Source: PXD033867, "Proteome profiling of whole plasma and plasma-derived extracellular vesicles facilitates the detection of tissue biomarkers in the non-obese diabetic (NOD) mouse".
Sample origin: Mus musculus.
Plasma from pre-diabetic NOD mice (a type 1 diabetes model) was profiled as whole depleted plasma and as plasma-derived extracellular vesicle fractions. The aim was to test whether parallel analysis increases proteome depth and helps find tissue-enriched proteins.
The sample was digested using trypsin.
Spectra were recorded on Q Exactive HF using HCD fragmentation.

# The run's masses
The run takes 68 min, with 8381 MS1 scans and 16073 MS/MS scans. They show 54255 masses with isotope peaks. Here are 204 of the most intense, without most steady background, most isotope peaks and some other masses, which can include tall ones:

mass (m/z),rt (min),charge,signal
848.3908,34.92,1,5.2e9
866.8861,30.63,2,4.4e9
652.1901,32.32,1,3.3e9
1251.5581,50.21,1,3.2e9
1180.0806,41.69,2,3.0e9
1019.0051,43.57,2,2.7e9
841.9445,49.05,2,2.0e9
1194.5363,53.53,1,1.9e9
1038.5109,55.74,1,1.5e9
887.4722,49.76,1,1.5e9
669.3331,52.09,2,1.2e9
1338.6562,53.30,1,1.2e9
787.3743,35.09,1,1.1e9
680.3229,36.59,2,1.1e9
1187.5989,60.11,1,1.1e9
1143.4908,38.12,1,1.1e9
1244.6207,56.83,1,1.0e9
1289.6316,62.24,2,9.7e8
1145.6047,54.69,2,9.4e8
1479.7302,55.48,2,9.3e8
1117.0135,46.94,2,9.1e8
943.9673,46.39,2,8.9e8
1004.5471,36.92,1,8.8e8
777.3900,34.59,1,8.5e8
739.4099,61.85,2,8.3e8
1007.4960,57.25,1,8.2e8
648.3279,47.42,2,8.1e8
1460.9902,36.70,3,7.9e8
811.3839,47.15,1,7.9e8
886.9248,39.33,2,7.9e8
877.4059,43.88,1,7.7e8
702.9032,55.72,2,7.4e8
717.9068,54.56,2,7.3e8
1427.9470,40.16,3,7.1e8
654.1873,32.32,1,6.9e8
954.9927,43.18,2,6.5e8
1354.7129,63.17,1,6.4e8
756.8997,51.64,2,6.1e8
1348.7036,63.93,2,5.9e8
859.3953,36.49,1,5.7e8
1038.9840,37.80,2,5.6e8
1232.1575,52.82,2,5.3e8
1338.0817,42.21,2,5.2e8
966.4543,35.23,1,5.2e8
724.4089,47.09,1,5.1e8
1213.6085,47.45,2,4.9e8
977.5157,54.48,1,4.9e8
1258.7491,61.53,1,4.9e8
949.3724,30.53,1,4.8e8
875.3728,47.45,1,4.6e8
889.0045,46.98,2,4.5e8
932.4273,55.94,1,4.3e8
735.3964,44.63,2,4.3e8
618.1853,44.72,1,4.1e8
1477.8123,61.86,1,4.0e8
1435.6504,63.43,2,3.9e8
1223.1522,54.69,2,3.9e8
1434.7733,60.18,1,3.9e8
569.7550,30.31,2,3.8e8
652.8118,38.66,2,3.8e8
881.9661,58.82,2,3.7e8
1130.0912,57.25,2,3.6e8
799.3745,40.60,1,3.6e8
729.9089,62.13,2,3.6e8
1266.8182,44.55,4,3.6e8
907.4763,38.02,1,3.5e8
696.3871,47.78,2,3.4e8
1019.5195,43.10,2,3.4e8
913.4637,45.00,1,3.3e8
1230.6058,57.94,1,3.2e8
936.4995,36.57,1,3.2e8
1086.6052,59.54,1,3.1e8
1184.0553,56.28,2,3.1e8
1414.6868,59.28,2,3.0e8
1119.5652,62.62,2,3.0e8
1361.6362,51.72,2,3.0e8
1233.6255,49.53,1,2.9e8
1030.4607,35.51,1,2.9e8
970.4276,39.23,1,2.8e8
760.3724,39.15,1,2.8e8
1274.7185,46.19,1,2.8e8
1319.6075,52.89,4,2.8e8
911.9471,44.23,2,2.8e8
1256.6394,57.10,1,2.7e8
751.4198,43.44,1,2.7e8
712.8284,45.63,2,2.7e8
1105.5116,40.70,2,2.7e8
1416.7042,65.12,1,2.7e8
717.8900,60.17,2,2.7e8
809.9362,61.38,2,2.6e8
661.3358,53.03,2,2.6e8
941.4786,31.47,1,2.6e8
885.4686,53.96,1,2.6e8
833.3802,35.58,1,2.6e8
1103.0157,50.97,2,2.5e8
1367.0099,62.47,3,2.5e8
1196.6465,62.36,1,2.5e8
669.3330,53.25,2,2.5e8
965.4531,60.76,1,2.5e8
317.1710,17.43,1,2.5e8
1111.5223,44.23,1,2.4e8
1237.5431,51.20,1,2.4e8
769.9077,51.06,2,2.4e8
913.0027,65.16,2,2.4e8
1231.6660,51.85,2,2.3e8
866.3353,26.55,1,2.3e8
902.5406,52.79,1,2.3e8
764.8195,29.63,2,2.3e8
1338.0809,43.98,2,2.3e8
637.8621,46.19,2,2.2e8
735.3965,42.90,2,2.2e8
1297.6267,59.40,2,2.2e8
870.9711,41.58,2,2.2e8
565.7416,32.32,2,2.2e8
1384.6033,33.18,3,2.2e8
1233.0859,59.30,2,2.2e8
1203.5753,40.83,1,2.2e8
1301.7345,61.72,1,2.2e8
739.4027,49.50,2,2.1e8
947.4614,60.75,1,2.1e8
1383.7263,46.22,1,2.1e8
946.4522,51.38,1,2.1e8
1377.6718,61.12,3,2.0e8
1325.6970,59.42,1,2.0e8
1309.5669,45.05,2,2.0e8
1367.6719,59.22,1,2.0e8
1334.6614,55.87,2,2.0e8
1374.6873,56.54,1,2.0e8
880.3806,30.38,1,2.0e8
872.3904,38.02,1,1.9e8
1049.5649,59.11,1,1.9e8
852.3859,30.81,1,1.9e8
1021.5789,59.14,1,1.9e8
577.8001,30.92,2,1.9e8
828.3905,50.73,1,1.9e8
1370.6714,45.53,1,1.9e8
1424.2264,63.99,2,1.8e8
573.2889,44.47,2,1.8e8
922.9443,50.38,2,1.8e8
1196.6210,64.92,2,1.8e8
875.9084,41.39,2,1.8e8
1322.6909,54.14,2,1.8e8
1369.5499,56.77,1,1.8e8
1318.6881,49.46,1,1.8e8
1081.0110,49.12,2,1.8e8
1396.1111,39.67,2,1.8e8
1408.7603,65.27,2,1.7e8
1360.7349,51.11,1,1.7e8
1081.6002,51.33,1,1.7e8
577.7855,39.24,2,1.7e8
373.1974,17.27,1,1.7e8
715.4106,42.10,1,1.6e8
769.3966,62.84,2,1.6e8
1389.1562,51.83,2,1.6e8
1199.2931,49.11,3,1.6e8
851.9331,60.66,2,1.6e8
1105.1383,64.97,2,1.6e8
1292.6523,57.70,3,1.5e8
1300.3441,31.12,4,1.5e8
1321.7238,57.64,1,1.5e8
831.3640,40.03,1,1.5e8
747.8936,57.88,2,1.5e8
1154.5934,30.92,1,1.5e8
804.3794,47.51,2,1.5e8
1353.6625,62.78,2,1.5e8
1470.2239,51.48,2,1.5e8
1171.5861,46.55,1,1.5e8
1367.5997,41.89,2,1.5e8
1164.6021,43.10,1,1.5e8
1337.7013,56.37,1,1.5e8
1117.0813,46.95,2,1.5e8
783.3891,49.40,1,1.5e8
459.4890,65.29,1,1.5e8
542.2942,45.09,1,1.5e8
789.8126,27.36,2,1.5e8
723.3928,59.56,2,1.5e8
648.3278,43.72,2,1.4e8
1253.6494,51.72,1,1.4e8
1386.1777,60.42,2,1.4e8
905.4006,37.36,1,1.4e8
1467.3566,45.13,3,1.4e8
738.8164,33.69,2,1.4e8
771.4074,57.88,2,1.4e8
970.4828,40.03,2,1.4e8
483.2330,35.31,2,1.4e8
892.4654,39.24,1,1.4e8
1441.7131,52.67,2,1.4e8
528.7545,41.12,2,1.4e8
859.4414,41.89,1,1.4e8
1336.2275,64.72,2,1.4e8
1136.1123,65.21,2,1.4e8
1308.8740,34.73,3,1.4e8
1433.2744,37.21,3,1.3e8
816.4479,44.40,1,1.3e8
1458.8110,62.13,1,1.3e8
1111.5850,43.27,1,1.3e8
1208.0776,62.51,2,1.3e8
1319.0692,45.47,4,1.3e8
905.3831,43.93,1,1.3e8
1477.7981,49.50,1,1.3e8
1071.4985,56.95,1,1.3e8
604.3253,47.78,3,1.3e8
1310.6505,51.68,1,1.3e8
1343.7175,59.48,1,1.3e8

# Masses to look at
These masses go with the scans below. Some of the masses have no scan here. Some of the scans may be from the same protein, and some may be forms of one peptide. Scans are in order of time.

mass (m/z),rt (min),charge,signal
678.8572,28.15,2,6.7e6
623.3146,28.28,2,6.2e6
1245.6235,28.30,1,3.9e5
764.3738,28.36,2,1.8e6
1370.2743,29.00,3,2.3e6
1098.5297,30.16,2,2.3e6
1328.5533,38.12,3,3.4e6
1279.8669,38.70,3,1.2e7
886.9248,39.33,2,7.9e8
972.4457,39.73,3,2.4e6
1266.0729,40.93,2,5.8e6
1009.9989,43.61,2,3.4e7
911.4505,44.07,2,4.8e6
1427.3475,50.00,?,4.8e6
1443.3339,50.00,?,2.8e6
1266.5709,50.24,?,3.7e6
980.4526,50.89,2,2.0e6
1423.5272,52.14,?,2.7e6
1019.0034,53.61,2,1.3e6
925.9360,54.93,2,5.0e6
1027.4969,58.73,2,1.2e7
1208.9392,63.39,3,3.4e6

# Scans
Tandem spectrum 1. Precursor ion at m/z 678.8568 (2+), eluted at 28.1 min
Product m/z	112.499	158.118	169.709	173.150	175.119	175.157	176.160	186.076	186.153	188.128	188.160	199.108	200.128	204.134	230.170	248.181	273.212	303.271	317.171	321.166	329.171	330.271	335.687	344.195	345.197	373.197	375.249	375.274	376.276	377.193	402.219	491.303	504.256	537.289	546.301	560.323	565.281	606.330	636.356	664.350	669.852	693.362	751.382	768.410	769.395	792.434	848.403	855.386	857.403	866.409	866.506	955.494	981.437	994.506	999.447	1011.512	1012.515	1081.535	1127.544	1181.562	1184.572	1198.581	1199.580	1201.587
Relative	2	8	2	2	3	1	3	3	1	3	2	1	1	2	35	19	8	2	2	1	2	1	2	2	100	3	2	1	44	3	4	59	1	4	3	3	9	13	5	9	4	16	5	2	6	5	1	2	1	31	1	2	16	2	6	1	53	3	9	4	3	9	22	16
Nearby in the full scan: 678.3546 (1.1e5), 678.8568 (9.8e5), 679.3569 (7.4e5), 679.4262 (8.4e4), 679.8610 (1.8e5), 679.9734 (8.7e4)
Assigned peaks:
376.276,y1
491.303,y2
606.330,y3
693.362,y4
792.434,y5
955.494,y6
1012.515,y7
345.197,b1
402.219,b2
565.281,b3
664.350,b4
751.382,b5
866.409,b6
981.437,b7
994.506,y7-H2O
848.403,b6-H2O
537.289,a3
636.356,a4
669.852,p-H2O++
230.170,cleaved tag
Hits:
1. (+229.16)-N(+0.98)GYVSN(+0.98)DK(+229.16): very high

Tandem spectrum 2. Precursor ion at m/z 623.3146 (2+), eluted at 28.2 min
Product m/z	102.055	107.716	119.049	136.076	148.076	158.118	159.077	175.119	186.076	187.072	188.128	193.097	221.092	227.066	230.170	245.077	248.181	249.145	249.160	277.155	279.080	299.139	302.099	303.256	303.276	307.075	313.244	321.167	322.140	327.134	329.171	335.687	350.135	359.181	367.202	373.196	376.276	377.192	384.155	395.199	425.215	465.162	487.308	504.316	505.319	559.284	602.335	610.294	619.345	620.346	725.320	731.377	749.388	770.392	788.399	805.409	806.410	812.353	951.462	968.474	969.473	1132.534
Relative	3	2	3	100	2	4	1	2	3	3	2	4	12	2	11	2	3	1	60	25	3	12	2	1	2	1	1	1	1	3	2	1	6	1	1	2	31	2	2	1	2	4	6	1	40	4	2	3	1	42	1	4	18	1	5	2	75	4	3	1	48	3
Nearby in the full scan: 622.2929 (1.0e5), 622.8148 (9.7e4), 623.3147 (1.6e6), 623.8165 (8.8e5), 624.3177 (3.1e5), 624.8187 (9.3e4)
Assigned peaks:
376.276,y1
505.319,y2
620.346,y3
749.388,y4
806.410,y5
969.473,y6
1132.534,y7
277.155,b2
487.308,y2-H2O
602.335,y3-H2O
731.377,y4-H2O
788.399,y5-H2O
395.199,y5-NH3++
951.462,y6-H2O
249.160,a2
159.077,int. GE-CO
187.072,int. GE
193.097,int. YG-CO
221.092,int. YG
227.066,int. ED-H2O
245.077,int. ED
299.139,int. YY-CO
302.099,int. GED
327.134,int. YY
350.135,int. YGE
384.155,int. YYG
465.162,int. YGED
102.055,Imm-E
136.076,Imm-Y
230.170,cleaved tag
Hits:
1. LYYGEDEK(+229.16): very high

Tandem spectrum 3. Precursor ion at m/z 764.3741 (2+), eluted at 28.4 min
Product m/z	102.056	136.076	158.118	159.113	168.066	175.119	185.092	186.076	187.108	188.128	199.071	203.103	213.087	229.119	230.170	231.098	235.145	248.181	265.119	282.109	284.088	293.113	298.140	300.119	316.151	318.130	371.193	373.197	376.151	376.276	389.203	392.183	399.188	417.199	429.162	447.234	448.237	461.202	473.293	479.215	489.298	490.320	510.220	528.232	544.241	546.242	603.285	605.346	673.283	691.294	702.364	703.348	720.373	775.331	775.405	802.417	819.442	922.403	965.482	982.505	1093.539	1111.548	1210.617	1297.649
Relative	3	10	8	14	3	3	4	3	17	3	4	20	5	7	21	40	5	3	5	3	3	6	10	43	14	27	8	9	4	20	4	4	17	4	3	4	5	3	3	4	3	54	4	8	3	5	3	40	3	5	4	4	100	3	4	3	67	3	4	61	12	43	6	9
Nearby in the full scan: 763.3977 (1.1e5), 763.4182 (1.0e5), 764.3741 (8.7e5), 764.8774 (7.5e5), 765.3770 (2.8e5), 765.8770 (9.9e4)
Assigned peaks:
376.276,y1
490.320,y2
605.346,y3
720.373,y4
819.442,y5
982.505,y6
1111.548,y7
1210.617,y8
1297.649,y9
231.098,b2
318.130,b3
417.199,b4
546.242,b5
473.293,y2-NH3
702.364,y4-H2O
703.348,y4-NH3
802.417,y5-NH3
965.482,y6-NH3
1093.539,y7-H2O
213.087,b2-H2O
300.119,b3-H2O
399.188,b4-H2O
528.232,b5-H2O
691.294,b6-H2O
203.103,a2
389.203,a4
159.113,int. SV-CO
187.108,int. SV
229.119,int. VE
265.119,int. EY-CO
293.113,int. EY
298.140,int. ESV-H2O
316.151,int. ESV
392.183,int. VEY
479.215,int. SVEY
102.056,Imm-E
136.076,Imm-Y
230.170,cleaved tag
Hits:
1. TESVEYVDDNK(+229.16): very high

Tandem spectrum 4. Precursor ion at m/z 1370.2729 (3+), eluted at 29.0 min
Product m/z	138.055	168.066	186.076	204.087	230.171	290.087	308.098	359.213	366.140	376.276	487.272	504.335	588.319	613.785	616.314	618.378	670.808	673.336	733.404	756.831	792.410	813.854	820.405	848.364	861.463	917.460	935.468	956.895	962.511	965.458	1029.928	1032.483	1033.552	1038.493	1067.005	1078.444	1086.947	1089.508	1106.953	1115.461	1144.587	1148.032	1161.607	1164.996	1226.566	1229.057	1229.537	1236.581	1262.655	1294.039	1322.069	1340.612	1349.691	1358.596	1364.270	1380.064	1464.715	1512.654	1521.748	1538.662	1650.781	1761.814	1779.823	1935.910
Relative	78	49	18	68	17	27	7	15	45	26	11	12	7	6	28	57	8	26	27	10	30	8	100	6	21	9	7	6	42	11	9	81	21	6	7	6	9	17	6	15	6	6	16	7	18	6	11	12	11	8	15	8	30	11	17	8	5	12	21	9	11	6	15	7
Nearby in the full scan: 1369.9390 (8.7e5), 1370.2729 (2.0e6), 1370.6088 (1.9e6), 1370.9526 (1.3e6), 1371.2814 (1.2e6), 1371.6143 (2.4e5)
Assigned peaks:
376.276,y1
504.335,y2
618.378,y3
733.404,y4
861.463,y5
962.511,y6
1033.552,y7
1161.607,y8
1262.655,y9
1349.691,y10
1464.715,y11
1521.748,y12
1650.781,y13
1779.823,y14
1935.910,y16
1538.662,y27++
359.213,b1
487.272,b2
616.314,b3
673.336,b4
820.405,b5
917.460,b6
1032.483,b7
1089.508,b8
1226.566,b9
613.785,b9++
1340.612,b10
670.808,b10++
1512.654,b12
756.831,b12++
813.854,b13++
1029.928,b17++
1086.947,b18++
1115.461,b19++
1164.996,b20++
1294.039,b22++
1380.064,b24++
1144.587,y8-NH3
1761.814,y14-H2O
848.364,b14-H2O++
956.895,b16-NH3++
1078.444,b18-NH3++
1106.953,b19-NH3++
588.319,a3
792.410,a5
1364.270,p-NH3+++
230.171,cleaved tag
Hits:
1. (+229.16)-EQEGFPN(+0.98)GHNGDNSSEENGVEEGDSTQATQDNQK(+229.16) with an M+1 precursor: high

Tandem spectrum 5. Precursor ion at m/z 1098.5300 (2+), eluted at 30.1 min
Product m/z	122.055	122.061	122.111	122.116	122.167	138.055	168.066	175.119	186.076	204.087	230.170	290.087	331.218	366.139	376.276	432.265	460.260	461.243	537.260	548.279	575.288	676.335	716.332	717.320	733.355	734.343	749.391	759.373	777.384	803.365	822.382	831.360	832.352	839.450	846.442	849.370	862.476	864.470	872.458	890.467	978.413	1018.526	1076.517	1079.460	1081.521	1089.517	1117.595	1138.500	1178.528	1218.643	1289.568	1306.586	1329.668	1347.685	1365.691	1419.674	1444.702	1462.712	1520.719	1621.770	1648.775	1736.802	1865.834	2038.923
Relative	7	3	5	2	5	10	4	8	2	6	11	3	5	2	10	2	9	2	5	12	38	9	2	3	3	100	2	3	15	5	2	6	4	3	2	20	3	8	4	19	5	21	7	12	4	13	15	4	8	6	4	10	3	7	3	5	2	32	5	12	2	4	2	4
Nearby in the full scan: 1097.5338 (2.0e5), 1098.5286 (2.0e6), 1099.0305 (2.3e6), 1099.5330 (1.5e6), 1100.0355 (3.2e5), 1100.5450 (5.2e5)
Assigned peaks:
175.119,y1
461.243,y4
548.279,y5
734.343,y7
849.370,y8
978.413,y9
1079.460,y10
1178.528,y11
1306.586,y12
1419.674,y13
1520.719,y14
1621.770,y15
1736.802,y16
1865.834,y17
331.218,b1
460.260,b2
575.288,b3
676.335,b4
777.384,b5
890.467,b6
1018.526,b7
1117.595,b8
1218.643,b9
1347.685,b10
1462.712,b11
1648.775,b13
716.332,y7-H2O
717.320,y7-NH3
831.360,y8-H2O
832.352,y8-NH3
1289.568,y12-NH3
759.373,b5-H2O
872.458,b6-H2O
1329.668,b10-H2O
1444.702,b11-H2O
432.265,a2
749.391,a5
862.476,a6
1089.517,p-H2O++
230.170,cleaved tag
Hits:
1. (+229.16)-TEDTTIQVTEN(+0.98)GESSQAR: very high

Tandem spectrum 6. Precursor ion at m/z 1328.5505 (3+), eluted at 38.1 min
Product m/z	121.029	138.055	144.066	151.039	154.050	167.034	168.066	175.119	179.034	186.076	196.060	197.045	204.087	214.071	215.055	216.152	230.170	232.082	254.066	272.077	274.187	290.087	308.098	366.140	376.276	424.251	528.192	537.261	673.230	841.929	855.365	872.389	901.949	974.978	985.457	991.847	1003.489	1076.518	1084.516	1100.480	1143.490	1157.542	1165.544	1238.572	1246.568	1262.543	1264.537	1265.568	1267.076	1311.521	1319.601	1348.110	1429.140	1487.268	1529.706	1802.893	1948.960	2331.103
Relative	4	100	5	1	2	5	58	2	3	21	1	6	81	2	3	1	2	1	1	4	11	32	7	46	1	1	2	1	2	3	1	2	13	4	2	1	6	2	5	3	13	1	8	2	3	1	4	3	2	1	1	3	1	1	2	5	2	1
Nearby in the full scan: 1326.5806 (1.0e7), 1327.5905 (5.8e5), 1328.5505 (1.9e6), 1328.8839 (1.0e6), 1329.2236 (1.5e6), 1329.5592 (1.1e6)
Assigned peaks:
175.119,y1
274.187,y2
424.251,b2
138.055,oxonium HexNAc fragment
144.066,oxonium HexNAc fragment
168.066,oxonium HexNAc-2H2O
186.076,oxonium HexNAc-H2O
204.087,oxonium HexNAc
290.087,oxonium NeuGc-H2O
308.098,oxonium NeuGc
366.140,oxonium HexHexNAc
528.192,oxonium Hex2HexNAc
901.949,Y1++
974.978,Y1+Fuc++
1003.489,Y2++
1076.518,Y2+Fuc++
1084.516,Y3++
1165.544,Y4++
1246.568,Y5++
1802.893,Y1
1948.960,Y1+Fuc
230.170,cleaved tag
Hits:
1. (+229.16)-GHFYYN(+2382.82)ISDVR with an M+1 precursor: high

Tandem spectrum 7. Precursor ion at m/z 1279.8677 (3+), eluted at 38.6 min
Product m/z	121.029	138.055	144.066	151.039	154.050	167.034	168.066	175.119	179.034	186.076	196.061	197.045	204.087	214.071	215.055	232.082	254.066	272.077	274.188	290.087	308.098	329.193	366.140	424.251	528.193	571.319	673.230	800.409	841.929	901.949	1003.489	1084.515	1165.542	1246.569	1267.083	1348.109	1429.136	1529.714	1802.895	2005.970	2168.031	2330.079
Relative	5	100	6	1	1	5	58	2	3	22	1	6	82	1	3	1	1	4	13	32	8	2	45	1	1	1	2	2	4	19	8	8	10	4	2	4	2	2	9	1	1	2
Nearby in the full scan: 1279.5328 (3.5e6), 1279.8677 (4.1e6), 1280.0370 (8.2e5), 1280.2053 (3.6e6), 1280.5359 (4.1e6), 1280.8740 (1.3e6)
Assigned peaks:
175.119,y1
274.188,y2
424.251,b2
571.319,b3
138.055,oxonium HexNAc fragment
144.066,oxonium HexNAc fragment
168.066,oxonium HexNAc-2H2O
186.076,oxonium HexNAc-H2O
204.087,oxonium HexNAc
290.087,oxonium NeuGc-H2O
308.098,oxonium NeuGc
366.140,oxonium HexHexNAc
528.193,oxonium Hex2HexNAc
800.409,Y0++
901.949,Y1++
1003.489,Y2++
1084.515,Y3++
1165.542,Y4++
1246.569,Y5++
1802.895,Y1
2005.970,Y2
2168.031,Y3
2330.079,Y4
Hits:
1. (+229.16)-GHFYYN(+2236.76)ISDVR with an M+1 precursor: high

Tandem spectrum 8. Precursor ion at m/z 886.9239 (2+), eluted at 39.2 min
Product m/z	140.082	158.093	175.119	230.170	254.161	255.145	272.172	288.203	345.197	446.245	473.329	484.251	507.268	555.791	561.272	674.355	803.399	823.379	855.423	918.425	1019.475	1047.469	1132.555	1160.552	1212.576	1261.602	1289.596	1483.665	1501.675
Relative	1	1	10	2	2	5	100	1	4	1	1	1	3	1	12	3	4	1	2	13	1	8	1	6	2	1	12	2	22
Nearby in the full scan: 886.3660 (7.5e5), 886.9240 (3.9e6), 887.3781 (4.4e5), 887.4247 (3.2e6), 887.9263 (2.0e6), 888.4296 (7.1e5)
Assigned peaks:
175.119,y1
272.172,y2
484.251,y4
855.423,y7
1212.576,y10
345.197,b1
446.245,b2
561.272,b3
674.355,b4
803.399,b5
918.425,b6
1047.469,b7
1160.552,b8
1289.596,b9
1501.675,b11
158.093,y1-NH3
254.161,y2-H2O
255.145,y2-NH3
1483.665,b11-H2O
1019.475,a7
1132.555,a8
1261.602,a9
230.170,cleaved tag
Hits:
1. (+229.16)-DTDLEDELEPDPR: very high

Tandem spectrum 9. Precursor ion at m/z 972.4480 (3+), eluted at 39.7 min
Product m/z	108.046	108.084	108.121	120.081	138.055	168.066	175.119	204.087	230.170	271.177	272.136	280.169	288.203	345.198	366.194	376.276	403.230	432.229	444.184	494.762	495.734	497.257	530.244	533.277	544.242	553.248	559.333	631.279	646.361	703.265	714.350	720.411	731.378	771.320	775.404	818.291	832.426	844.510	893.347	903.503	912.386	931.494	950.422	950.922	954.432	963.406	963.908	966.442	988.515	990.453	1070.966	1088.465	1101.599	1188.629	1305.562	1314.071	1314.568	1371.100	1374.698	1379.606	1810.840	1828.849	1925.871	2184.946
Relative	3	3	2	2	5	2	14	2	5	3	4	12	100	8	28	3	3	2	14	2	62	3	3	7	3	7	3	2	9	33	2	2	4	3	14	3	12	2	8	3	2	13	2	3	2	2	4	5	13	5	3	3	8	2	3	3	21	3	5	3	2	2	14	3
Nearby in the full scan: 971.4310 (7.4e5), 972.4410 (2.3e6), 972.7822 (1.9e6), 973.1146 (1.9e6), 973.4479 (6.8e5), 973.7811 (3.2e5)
Assigned peaks:
175.119,y1
288.203,y2
403.230,y3
559.333,y4
280.169,y4++
731.378,y6
366.194,y6++
990.453,y9
495.734,y9++
553.248,y10++
771.320,y13++
1070.966,y20++
345.198,b1
432.229,b2
533.277,b3
646.361,b4
775.404,b5
832.426,b6
931.494,b7
988.515,b8
1101.599,b9
1188.629,b10
1374.698,b12
1810.840,b15
1925.871,b16
2184.946,b19
1314.568,b23++
1371.100,b24++
271.177,y2-NH3
714.350,y6-NH3
1088.465,y10-NH3
544.242,y10-H2O++
1305.562,b23-H2O++
903.503,a7
966.442,p-H2O+++
272.136,int. DR
444.184,int. DGDR
120.081,Imm-F
230.170,cleaved tag
Hits:
1. (+229.16)-DSTIEGVGISGEFC(+57.02)EN(+0.98)SGDGDRDIR: very high

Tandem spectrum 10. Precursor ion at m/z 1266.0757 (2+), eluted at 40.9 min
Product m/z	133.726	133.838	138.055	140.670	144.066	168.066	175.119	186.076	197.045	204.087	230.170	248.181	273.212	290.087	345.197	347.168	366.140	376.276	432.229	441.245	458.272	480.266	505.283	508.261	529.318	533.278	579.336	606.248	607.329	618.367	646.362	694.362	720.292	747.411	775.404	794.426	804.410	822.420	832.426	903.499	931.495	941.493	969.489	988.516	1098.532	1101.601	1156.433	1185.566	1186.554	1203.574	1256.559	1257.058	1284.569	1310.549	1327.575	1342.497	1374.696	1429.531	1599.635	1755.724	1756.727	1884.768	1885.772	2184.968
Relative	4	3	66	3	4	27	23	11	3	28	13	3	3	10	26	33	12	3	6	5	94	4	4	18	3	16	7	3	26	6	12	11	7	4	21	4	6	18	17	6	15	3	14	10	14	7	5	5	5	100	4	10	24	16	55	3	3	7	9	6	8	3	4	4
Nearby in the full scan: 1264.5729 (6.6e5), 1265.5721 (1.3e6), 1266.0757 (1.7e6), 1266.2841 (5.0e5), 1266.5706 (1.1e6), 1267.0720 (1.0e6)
Assigned peaks:
175.119,y1
347.168,y3
606.248,y6
720.292,y7
1156.433,y10
1342.497,y12
1429.531,y13
1599.635,y15
1755.724,y17
1884.768,y18
345.197,b1
432.229,b2
533.278,b3
646.362,b4
775.404,b5
832.426,b6
931.495,b7
988.516,b8
1101.601,b9
1374.696,b12
505.283,a3
618.367,a4
747.411,a5
903.499,a7
1256.559,p-H2O++
1257.058,p-NH3++
230.170,cleaved tag
1756.727,y17 M+1
1885.772,y18 M+1
Hits:
1. (+229.16)-DSTIEGVGISGEFC(+57.02)ENSGDGDR with an M+1 precursor: high

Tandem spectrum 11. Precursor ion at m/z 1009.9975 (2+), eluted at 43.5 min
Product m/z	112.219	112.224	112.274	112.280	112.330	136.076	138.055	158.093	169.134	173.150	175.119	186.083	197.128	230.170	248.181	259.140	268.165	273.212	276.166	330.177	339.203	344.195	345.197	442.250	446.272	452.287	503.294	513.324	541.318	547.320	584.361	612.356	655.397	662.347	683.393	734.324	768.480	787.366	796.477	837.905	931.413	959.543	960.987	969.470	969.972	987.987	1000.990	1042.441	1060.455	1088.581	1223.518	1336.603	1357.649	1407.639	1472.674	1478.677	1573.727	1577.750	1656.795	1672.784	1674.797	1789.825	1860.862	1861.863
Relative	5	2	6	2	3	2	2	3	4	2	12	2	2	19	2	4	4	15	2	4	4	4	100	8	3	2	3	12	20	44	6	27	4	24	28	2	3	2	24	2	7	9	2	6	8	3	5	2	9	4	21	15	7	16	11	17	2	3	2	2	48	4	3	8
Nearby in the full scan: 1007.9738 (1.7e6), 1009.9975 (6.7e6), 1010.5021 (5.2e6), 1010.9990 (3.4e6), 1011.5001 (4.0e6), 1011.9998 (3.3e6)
Assigned peaks:
175.119,y1
276.166,y2
446.272,y4
547.320,y5
662.347,y6
931.413,y9
1060.455,y10
1223.518,y11
1336.603,y12
1407.639,y13
1478.677,y14
1577.750,y15
1674.797,y16
837.905,y16++
345.197,b1
442.250,b2
541.318,b3
612.356,b4
683.393,b5
796.477,b6
959.543,b7
1088.581,b8
1357.649,b11
1472.674,b12
1573.727,b13
1672.784,b14
158.093,y1-NH3
259.140,y2-NH3
330.177,y3-NH3
1042.441,y10-H2O
1656.795,y16-H2O
513.324,a3
584.361,a4
655.397,a5
768.480,a6
1000.990,p-H2O++
169.134,int. PV-CO
197.128,int. PV
268.165,int. PVA
339.203,int. PVAA
452.287,int. PVAAL
136.076,Imm-Y
230.170,cleaved tag
Hits:
1. (+229.16)-DPVAALYEDGD(-18.01)DTVATR: low
2. (+229.16)-DPVAALYED(-18.01)GDDTVATR: low
Positional isomers that this scan does not fully resolve.

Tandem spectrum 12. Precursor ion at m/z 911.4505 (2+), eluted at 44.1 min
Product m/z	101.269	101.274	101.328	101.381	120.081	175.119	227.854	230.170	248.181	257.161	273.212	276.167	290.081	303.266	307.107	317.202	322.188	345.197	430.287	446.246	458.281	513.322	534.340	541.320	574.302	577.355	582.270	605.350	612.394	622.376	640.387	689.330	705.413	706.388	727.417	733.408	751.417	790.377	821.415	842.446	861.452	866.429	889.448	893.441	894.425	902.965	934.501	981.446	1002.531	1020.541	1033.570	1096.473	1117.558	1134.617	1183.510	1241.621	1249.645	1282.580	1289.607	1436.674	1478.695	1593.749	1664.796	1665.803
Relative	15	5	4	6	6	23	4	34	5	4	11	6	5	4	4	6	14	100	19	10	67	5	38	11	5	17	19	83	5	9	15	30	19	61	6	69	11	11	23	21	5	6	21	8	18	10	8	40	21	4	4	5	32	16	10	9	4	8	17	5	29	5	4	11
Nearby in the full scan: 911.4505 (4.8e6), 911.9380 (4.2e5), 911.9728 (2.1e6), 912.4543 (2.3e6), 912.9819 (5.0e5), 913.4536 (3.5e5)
Assigned peaks:
175.119,y1
322.188,y2
582.270,y4
981.446,y8
345.197,b1
541.320,b3
640.387,b4
727.417,b5
622.376,b4-H2O
317.202,a1
513.322,a3
612.394,a4
120.081,Imm-F
230.170,cleaved tag
Hits:
1. (+229.16)-DPVVSNGNLDMEFR: high

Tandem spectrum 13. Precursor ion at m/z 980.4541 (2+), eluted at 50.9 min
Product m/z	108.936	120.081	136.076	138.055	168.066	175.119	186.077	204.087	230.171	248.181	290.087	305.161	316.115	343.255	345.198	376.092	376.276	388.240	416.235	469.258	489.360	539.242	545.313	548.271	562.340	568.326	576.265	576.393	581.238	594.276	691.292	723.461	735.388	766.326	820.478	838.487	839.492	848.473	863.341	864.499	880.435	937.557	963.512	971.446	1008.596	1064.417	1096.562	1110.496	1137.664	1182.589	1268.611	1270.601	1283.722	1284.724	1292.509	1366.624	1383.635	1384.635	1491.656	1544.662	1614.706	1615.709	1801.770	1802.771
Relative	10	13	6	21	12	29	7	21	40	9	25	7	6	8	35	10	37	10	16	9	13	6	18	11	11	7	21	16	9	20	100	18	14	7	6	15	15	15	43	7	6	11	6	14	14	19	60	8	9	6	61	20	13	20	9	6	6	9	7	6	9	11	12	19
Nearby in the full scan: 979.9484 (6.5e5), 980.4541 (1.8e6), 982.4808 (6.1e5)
Assigned peaks:
175.119,y1
469.258,y3
568.326,y4
1096.562,y10
1268.611,y12
1383.635,y13
1614.706,y15
345.198,b1
416.235,b2
576.265,b3
691.292,b4
863.341,b6
1064.417,b9
1292.509,b11
305.161,y2-NH3
388.240,a2
548.271,a3
971.446,p-NH3++
120.081,Imm-F
230.171,cleaved tag
1384.635,y13 M+1
1615.709,y15 M+1
Hits:
1. (+229.16)-DAC(+57.02)DGDSGGPMVVFFR with an M+1 precursor: very high

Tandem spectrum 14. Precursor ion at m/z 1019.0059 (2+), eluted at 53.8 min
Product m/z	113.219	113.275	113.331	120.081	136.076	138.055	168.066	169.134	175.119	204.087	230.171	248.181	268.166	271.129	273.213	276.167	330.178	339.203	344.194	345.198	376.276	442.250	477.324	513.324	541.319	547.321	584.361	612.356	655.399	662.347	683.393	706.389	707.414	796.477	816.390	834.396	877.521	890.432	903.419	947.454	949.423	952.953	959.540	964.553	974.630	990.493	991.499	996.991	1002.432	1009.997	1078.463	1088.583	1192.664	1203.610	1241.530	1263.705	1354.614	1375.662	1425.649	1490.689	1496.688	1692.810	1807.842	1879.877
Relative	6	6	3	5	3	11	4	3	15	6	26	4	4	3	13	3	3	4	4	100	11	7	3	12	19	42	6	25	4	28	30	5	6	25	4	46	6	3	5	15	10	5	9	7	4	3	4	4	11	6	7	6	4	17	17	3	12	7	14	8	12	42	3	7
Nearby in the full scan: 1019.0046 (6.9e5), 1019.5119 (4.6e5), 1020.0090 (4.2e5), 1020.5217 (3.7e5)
Assigned peaks:
175.119,y1
276.167,y2
547.321,y5
662.347,y6
834.396,y8
949.423,y9
1078.463,y10
1241.530,y11
1354.614,y12
1425.649,y13
1496.688,y14
1692.810,y16
345.198,b1
442.250,b2
541.319,b3
612.356,b4
683.393,b5
796.477,b6
959.540,b7
1088.583,b8
1203.610,b9
1375.662,b11
1490.689,b12
330.178,y3-NH3
816.390,y8-H2O
513.324,a3
584.361,a4
655.399,a5
1009.997,p-H2O++
268.166,int. PVA
339.203,int. PVAA
136.076,Imm-Y
230.171,cleaved tag
Hits:
1. (+229.16)-DPVAALYEDGDDTVATR: very high

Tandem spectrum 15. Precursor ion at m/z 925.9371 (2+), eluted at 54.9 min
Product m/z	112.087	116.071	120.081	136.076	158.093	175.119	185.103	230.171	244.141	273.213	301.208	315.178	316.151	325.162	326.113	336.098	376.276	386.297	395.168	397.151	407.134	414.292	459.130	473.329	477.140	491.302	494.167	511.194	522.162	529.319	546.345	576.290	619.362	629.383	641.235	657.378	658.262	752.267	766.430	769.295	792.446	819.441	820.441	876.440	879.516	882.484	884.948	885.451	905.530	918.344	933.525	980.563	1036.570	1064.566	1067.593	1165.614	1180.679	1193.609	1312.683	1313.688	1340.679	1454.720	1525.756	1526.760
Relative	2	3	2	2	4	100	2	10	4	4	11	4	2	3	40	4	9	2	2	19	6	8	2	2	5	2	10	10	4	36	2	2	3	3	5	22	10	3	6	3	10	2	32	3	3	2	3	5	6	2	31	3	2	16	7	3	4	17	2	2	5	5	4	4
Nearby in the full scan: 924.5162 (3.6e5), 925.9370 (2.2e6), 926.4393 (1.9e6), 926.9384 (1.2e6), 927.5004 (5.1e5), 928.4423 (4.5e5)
Assigned peaks:
175.119,y1
326.113,y2
397.151,y3
511.194,y4
658.262,y5
918.344,y7
301.208,b1
414.292,b2
529.319,b3
657.378,b4
820.441,b5
933.525,b6
1064.566,b7
1193.609,b8
1340.679,b9
1454.720,b10
1525.756,b11
158.093,y1-NH3
494.167,y4-NH3
641.235,y5-NH3
769.295,y6-H2O
273.213,a1
386.297,a2
629.383,a4
792.446,a5
905.530,a6
1036.570,a7
1165.614,a8
1312.683,a9
112.087,Imm-R-NH3
120.081,Imm-F
136.076,Imm-Y
230.171,cleaved tag
1313.688,a9 M+1
1526.760,b11 M+1
Hits:
1. (+229.16)-ALDQYLMEFNAC(+47.98)R: high

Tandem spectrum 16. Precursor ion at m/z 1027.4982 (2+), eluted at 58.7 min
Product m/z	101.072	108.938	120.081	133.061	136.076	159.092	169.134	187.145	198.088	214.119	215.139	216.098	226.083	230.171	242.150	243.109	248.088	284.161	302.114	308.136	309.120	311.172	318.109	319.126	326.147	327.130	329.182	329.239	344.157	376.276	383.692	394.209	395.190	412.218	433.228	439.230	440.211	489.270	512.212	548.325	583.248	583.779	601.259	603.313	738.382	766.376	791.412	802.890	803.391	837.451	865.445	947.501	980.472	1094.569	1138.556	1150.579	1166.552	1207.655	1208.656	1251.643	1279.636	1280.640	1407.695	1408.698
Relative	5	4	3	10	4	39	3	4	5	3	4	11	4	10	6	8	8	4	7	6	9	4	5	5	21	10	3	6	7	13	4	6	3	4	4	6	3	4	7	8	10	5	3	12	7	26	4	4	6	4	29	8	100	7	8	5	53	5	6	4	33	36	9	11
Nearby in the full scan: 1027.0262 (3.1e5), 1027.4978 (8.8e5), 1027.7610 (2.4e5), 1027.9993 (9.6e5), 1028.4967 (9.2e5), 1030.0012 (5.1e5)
Assigned peaks:
133.061,y1
248.088,y2
319.126,y3
329.239,b1
489.270,b2
603.313,b3
766.376,b4
865.445,b5
980.472,b6
1166.552,b7
1279.636,b8
1407.695,b9
738.382,a4
837.451,a5
1138.556,a7
1251.643,a8
187.145,int. TI-CO
198.088,int. NT-H2O
215.139,int. TI
216.098,int. NT
242.150,int. IQ
243.109,int. QN
302.114,int. DW
311.172,int. NTI-H2O
326.147,int. QNT-H2O
329.182,int. NTI
344.157,int. QNT
101.072,Imm-Q
136.076,Imm-Y
159.092,Imm-W
230.171,cleaved tag
1280.640,b8 M+1
1408.698,b9 M+1
Hits:
1. (+229.16)-VC(+57.02)NYVDWIQNTIADN: very high

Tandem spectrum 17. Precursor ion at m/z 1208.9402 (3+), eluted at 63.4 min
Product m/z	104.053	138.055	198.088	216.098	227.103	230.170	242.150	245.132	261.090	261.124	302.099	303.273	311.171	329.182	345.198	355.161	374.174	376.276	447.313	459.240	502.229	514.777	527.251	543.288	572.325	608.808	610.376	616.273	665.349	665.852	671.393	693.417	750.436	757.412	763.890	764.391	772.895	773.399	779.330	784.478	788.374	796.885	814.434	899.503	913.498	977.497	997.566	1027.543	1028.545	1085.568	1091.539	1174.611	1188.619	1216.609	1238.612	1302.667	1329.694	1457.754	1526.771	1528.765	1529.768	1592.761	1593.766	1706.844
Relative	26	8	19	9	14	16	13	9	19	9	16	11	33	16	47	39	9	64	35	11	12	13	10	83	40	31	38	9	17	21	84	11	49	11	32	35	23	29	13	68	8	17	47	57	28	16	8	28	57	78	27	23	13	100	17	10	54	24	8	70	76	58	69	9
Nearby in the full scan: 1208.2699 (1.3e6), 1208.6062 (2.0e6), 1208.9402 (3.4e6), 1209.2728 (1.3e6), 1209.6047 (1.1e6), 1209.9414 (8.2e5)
Assigned peaks:
376.276,y1
447.313,y2
610.376,y3
757.412,y4
814.434,y5
977.497,y6
1091.539,y7
1238.612,y8
1592.761,y11
796.885,y11++
345.198,b1
459.240,b2
572.325,b3
671.393,b4
784.478,b5
899.503,b6
1028.545,b7
1085.568,b8
1216.609,b9
1329.694,b10
1457.754,b11
693.417,y4-CH4SO
750.436,y5-CH4SO
913.498,y6-CH4SO
1027.543,y7-CH4SO
1174.611,y8-CH4SO
1302.667,y9-CH4SO
1528.765,y11-CH4SO
788.374,y11-NH3++
1526.771,b12-H2O
1188.619,a9
198.088,int. QS-H2O
216.098,int. QS
227.103,int. PE
242.150,int. LQ
245.132,int. ML
261.090,int. ME
302.099,int. DEG
311.171,int. LQS-H2O
329.182,int. LQS
355.161,int. PEQ
374.174,int. LME
502.229,int. PEQF
616.273,int. PEQFN
104.053,Imm-M
230.170,cleaved tag
1529.768,y11-CH4SO M+1
1593.766,y11 M+1
Hits:
1. (+229.16)-N(+0.98)NIVLDEGMLQSLMELPEQFNYGM(+15.99)YAK(+229.16) with an M+2 precursor: moderate
2. (+229.16)-NN(+0.98)IVLDEGMLQSLMELPEQFNYGM(+15.99)YAK(+229.16) with an M+2 precursor: very low

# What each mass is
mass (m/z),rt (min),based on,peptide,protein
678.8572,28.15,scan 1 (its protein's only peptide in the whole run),(+229.16)-N(+0.98)GYVSN(+0.98)DK(+229.16),F13b (rests on one peptide)
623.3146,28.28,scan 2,LYYGEDEK(+229.16),C8a
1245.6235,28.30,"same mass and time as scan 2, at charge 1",LYYGEDEK(+229.16),C8a
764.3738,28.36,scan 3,TESVEYVDDNK(+229.16),Lcat
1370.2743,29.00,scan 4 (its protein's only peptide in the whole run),(+229.16)-EQEGFPN(+0.98)GHNGDNSSEENGVEEGDSTQATQDNQK(+229.16) with an M+1 precursor,Dspp (rests on one peptide)
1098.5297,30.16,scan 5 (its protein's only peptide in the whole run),(+229.16)-TEDTTIQVTEN(+0.98)GESSQAR,Umod (rests on one peptide)
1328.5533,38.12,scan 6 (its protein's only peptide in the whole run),(+229.16)-GHFYYN(+2382.82)ISDVR with an M+1 precursor,Pltp (rests on one peptide)
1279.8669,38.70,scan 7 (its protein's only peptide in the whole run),(+229.16)-GHFYYN(+2236.76)ISDVR with an M+1 precursor,Pltp (rests on one peptide)
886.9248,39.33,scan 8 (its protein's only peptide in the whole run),(+229.16)-DTDLEDELEPDPR,Proc (rests on one peptide)
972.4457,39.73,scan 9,(+229.16)-DSTIEGVGISGEFC(+57.02)EN(+0.98)SGDGDRDIR,C8a
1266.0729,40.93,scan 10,(+229.16)-DSTIEGVGISGEFC(+57.02)ENSGDGDR with an M+1 precursor,C8a
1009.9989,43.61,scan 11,(+229.16)-DPVAALYEDGD(-18.01)DTVATR (site uncertain),Lcat
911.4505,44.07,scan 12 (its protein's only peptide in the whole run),(+229.16)-DPVVSNGNLDMEFR,Pltp (rests on one peptide)
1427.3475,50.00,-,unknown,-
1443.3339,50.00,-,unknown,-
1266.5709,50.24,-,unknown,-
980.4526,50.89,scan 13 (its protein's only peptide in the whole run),(+229.16)-DAC(+57.02)DGDSGGPMVVFFR with an M+1 precursor,Proc (rests on one peptide)
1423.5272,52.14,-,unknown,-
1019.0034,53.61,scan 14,(+229.16)-DPVAALYEDGDDTVATR,Lcat
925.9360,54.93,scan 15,(+229.16)-ALDQYLMEFNAC(+47.98)R,C8a
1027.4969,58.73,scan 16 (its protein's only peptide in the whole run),(+229.16)-VC(+57.02)NYVDWIQNTIADN,Prss2 (rests on one peptide)
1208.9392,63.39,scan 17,(+229.16)-N(+0.98)NIVLDEGMLQSLMELPEQFNYGM(+15.99)YAK(+229.16) with an M+2 precursor (uncertain),C8a

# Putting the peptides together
- Scans 2, 9, 10, 15 and 17: 5 peptides of Complement component C8 alpha chain (C8a, Q8K182). These scans cover residues 197-204, 306-332, 386-410 and 486-498 of its 587 residues.
- Scans 3, 11 and 14: 2 peptides of Phosphatidylcholine-sterol acyltransferase (Lcat, P16301). These scans cover residues 130-140 and 359-375 of its 438 residues.
- Scans 6, 7 and 12: 2 peptides of Phospholipid transfer protein (Pltp, P55065). These scans cover residues 59-69 and 222-235 of its 493 residues.
- Scans 8 and 13: 2 peptides of Vitamin K-dependent protein C (Proc, P33587). These scans cover residues 199-211 and 395-410 of its 460 residues.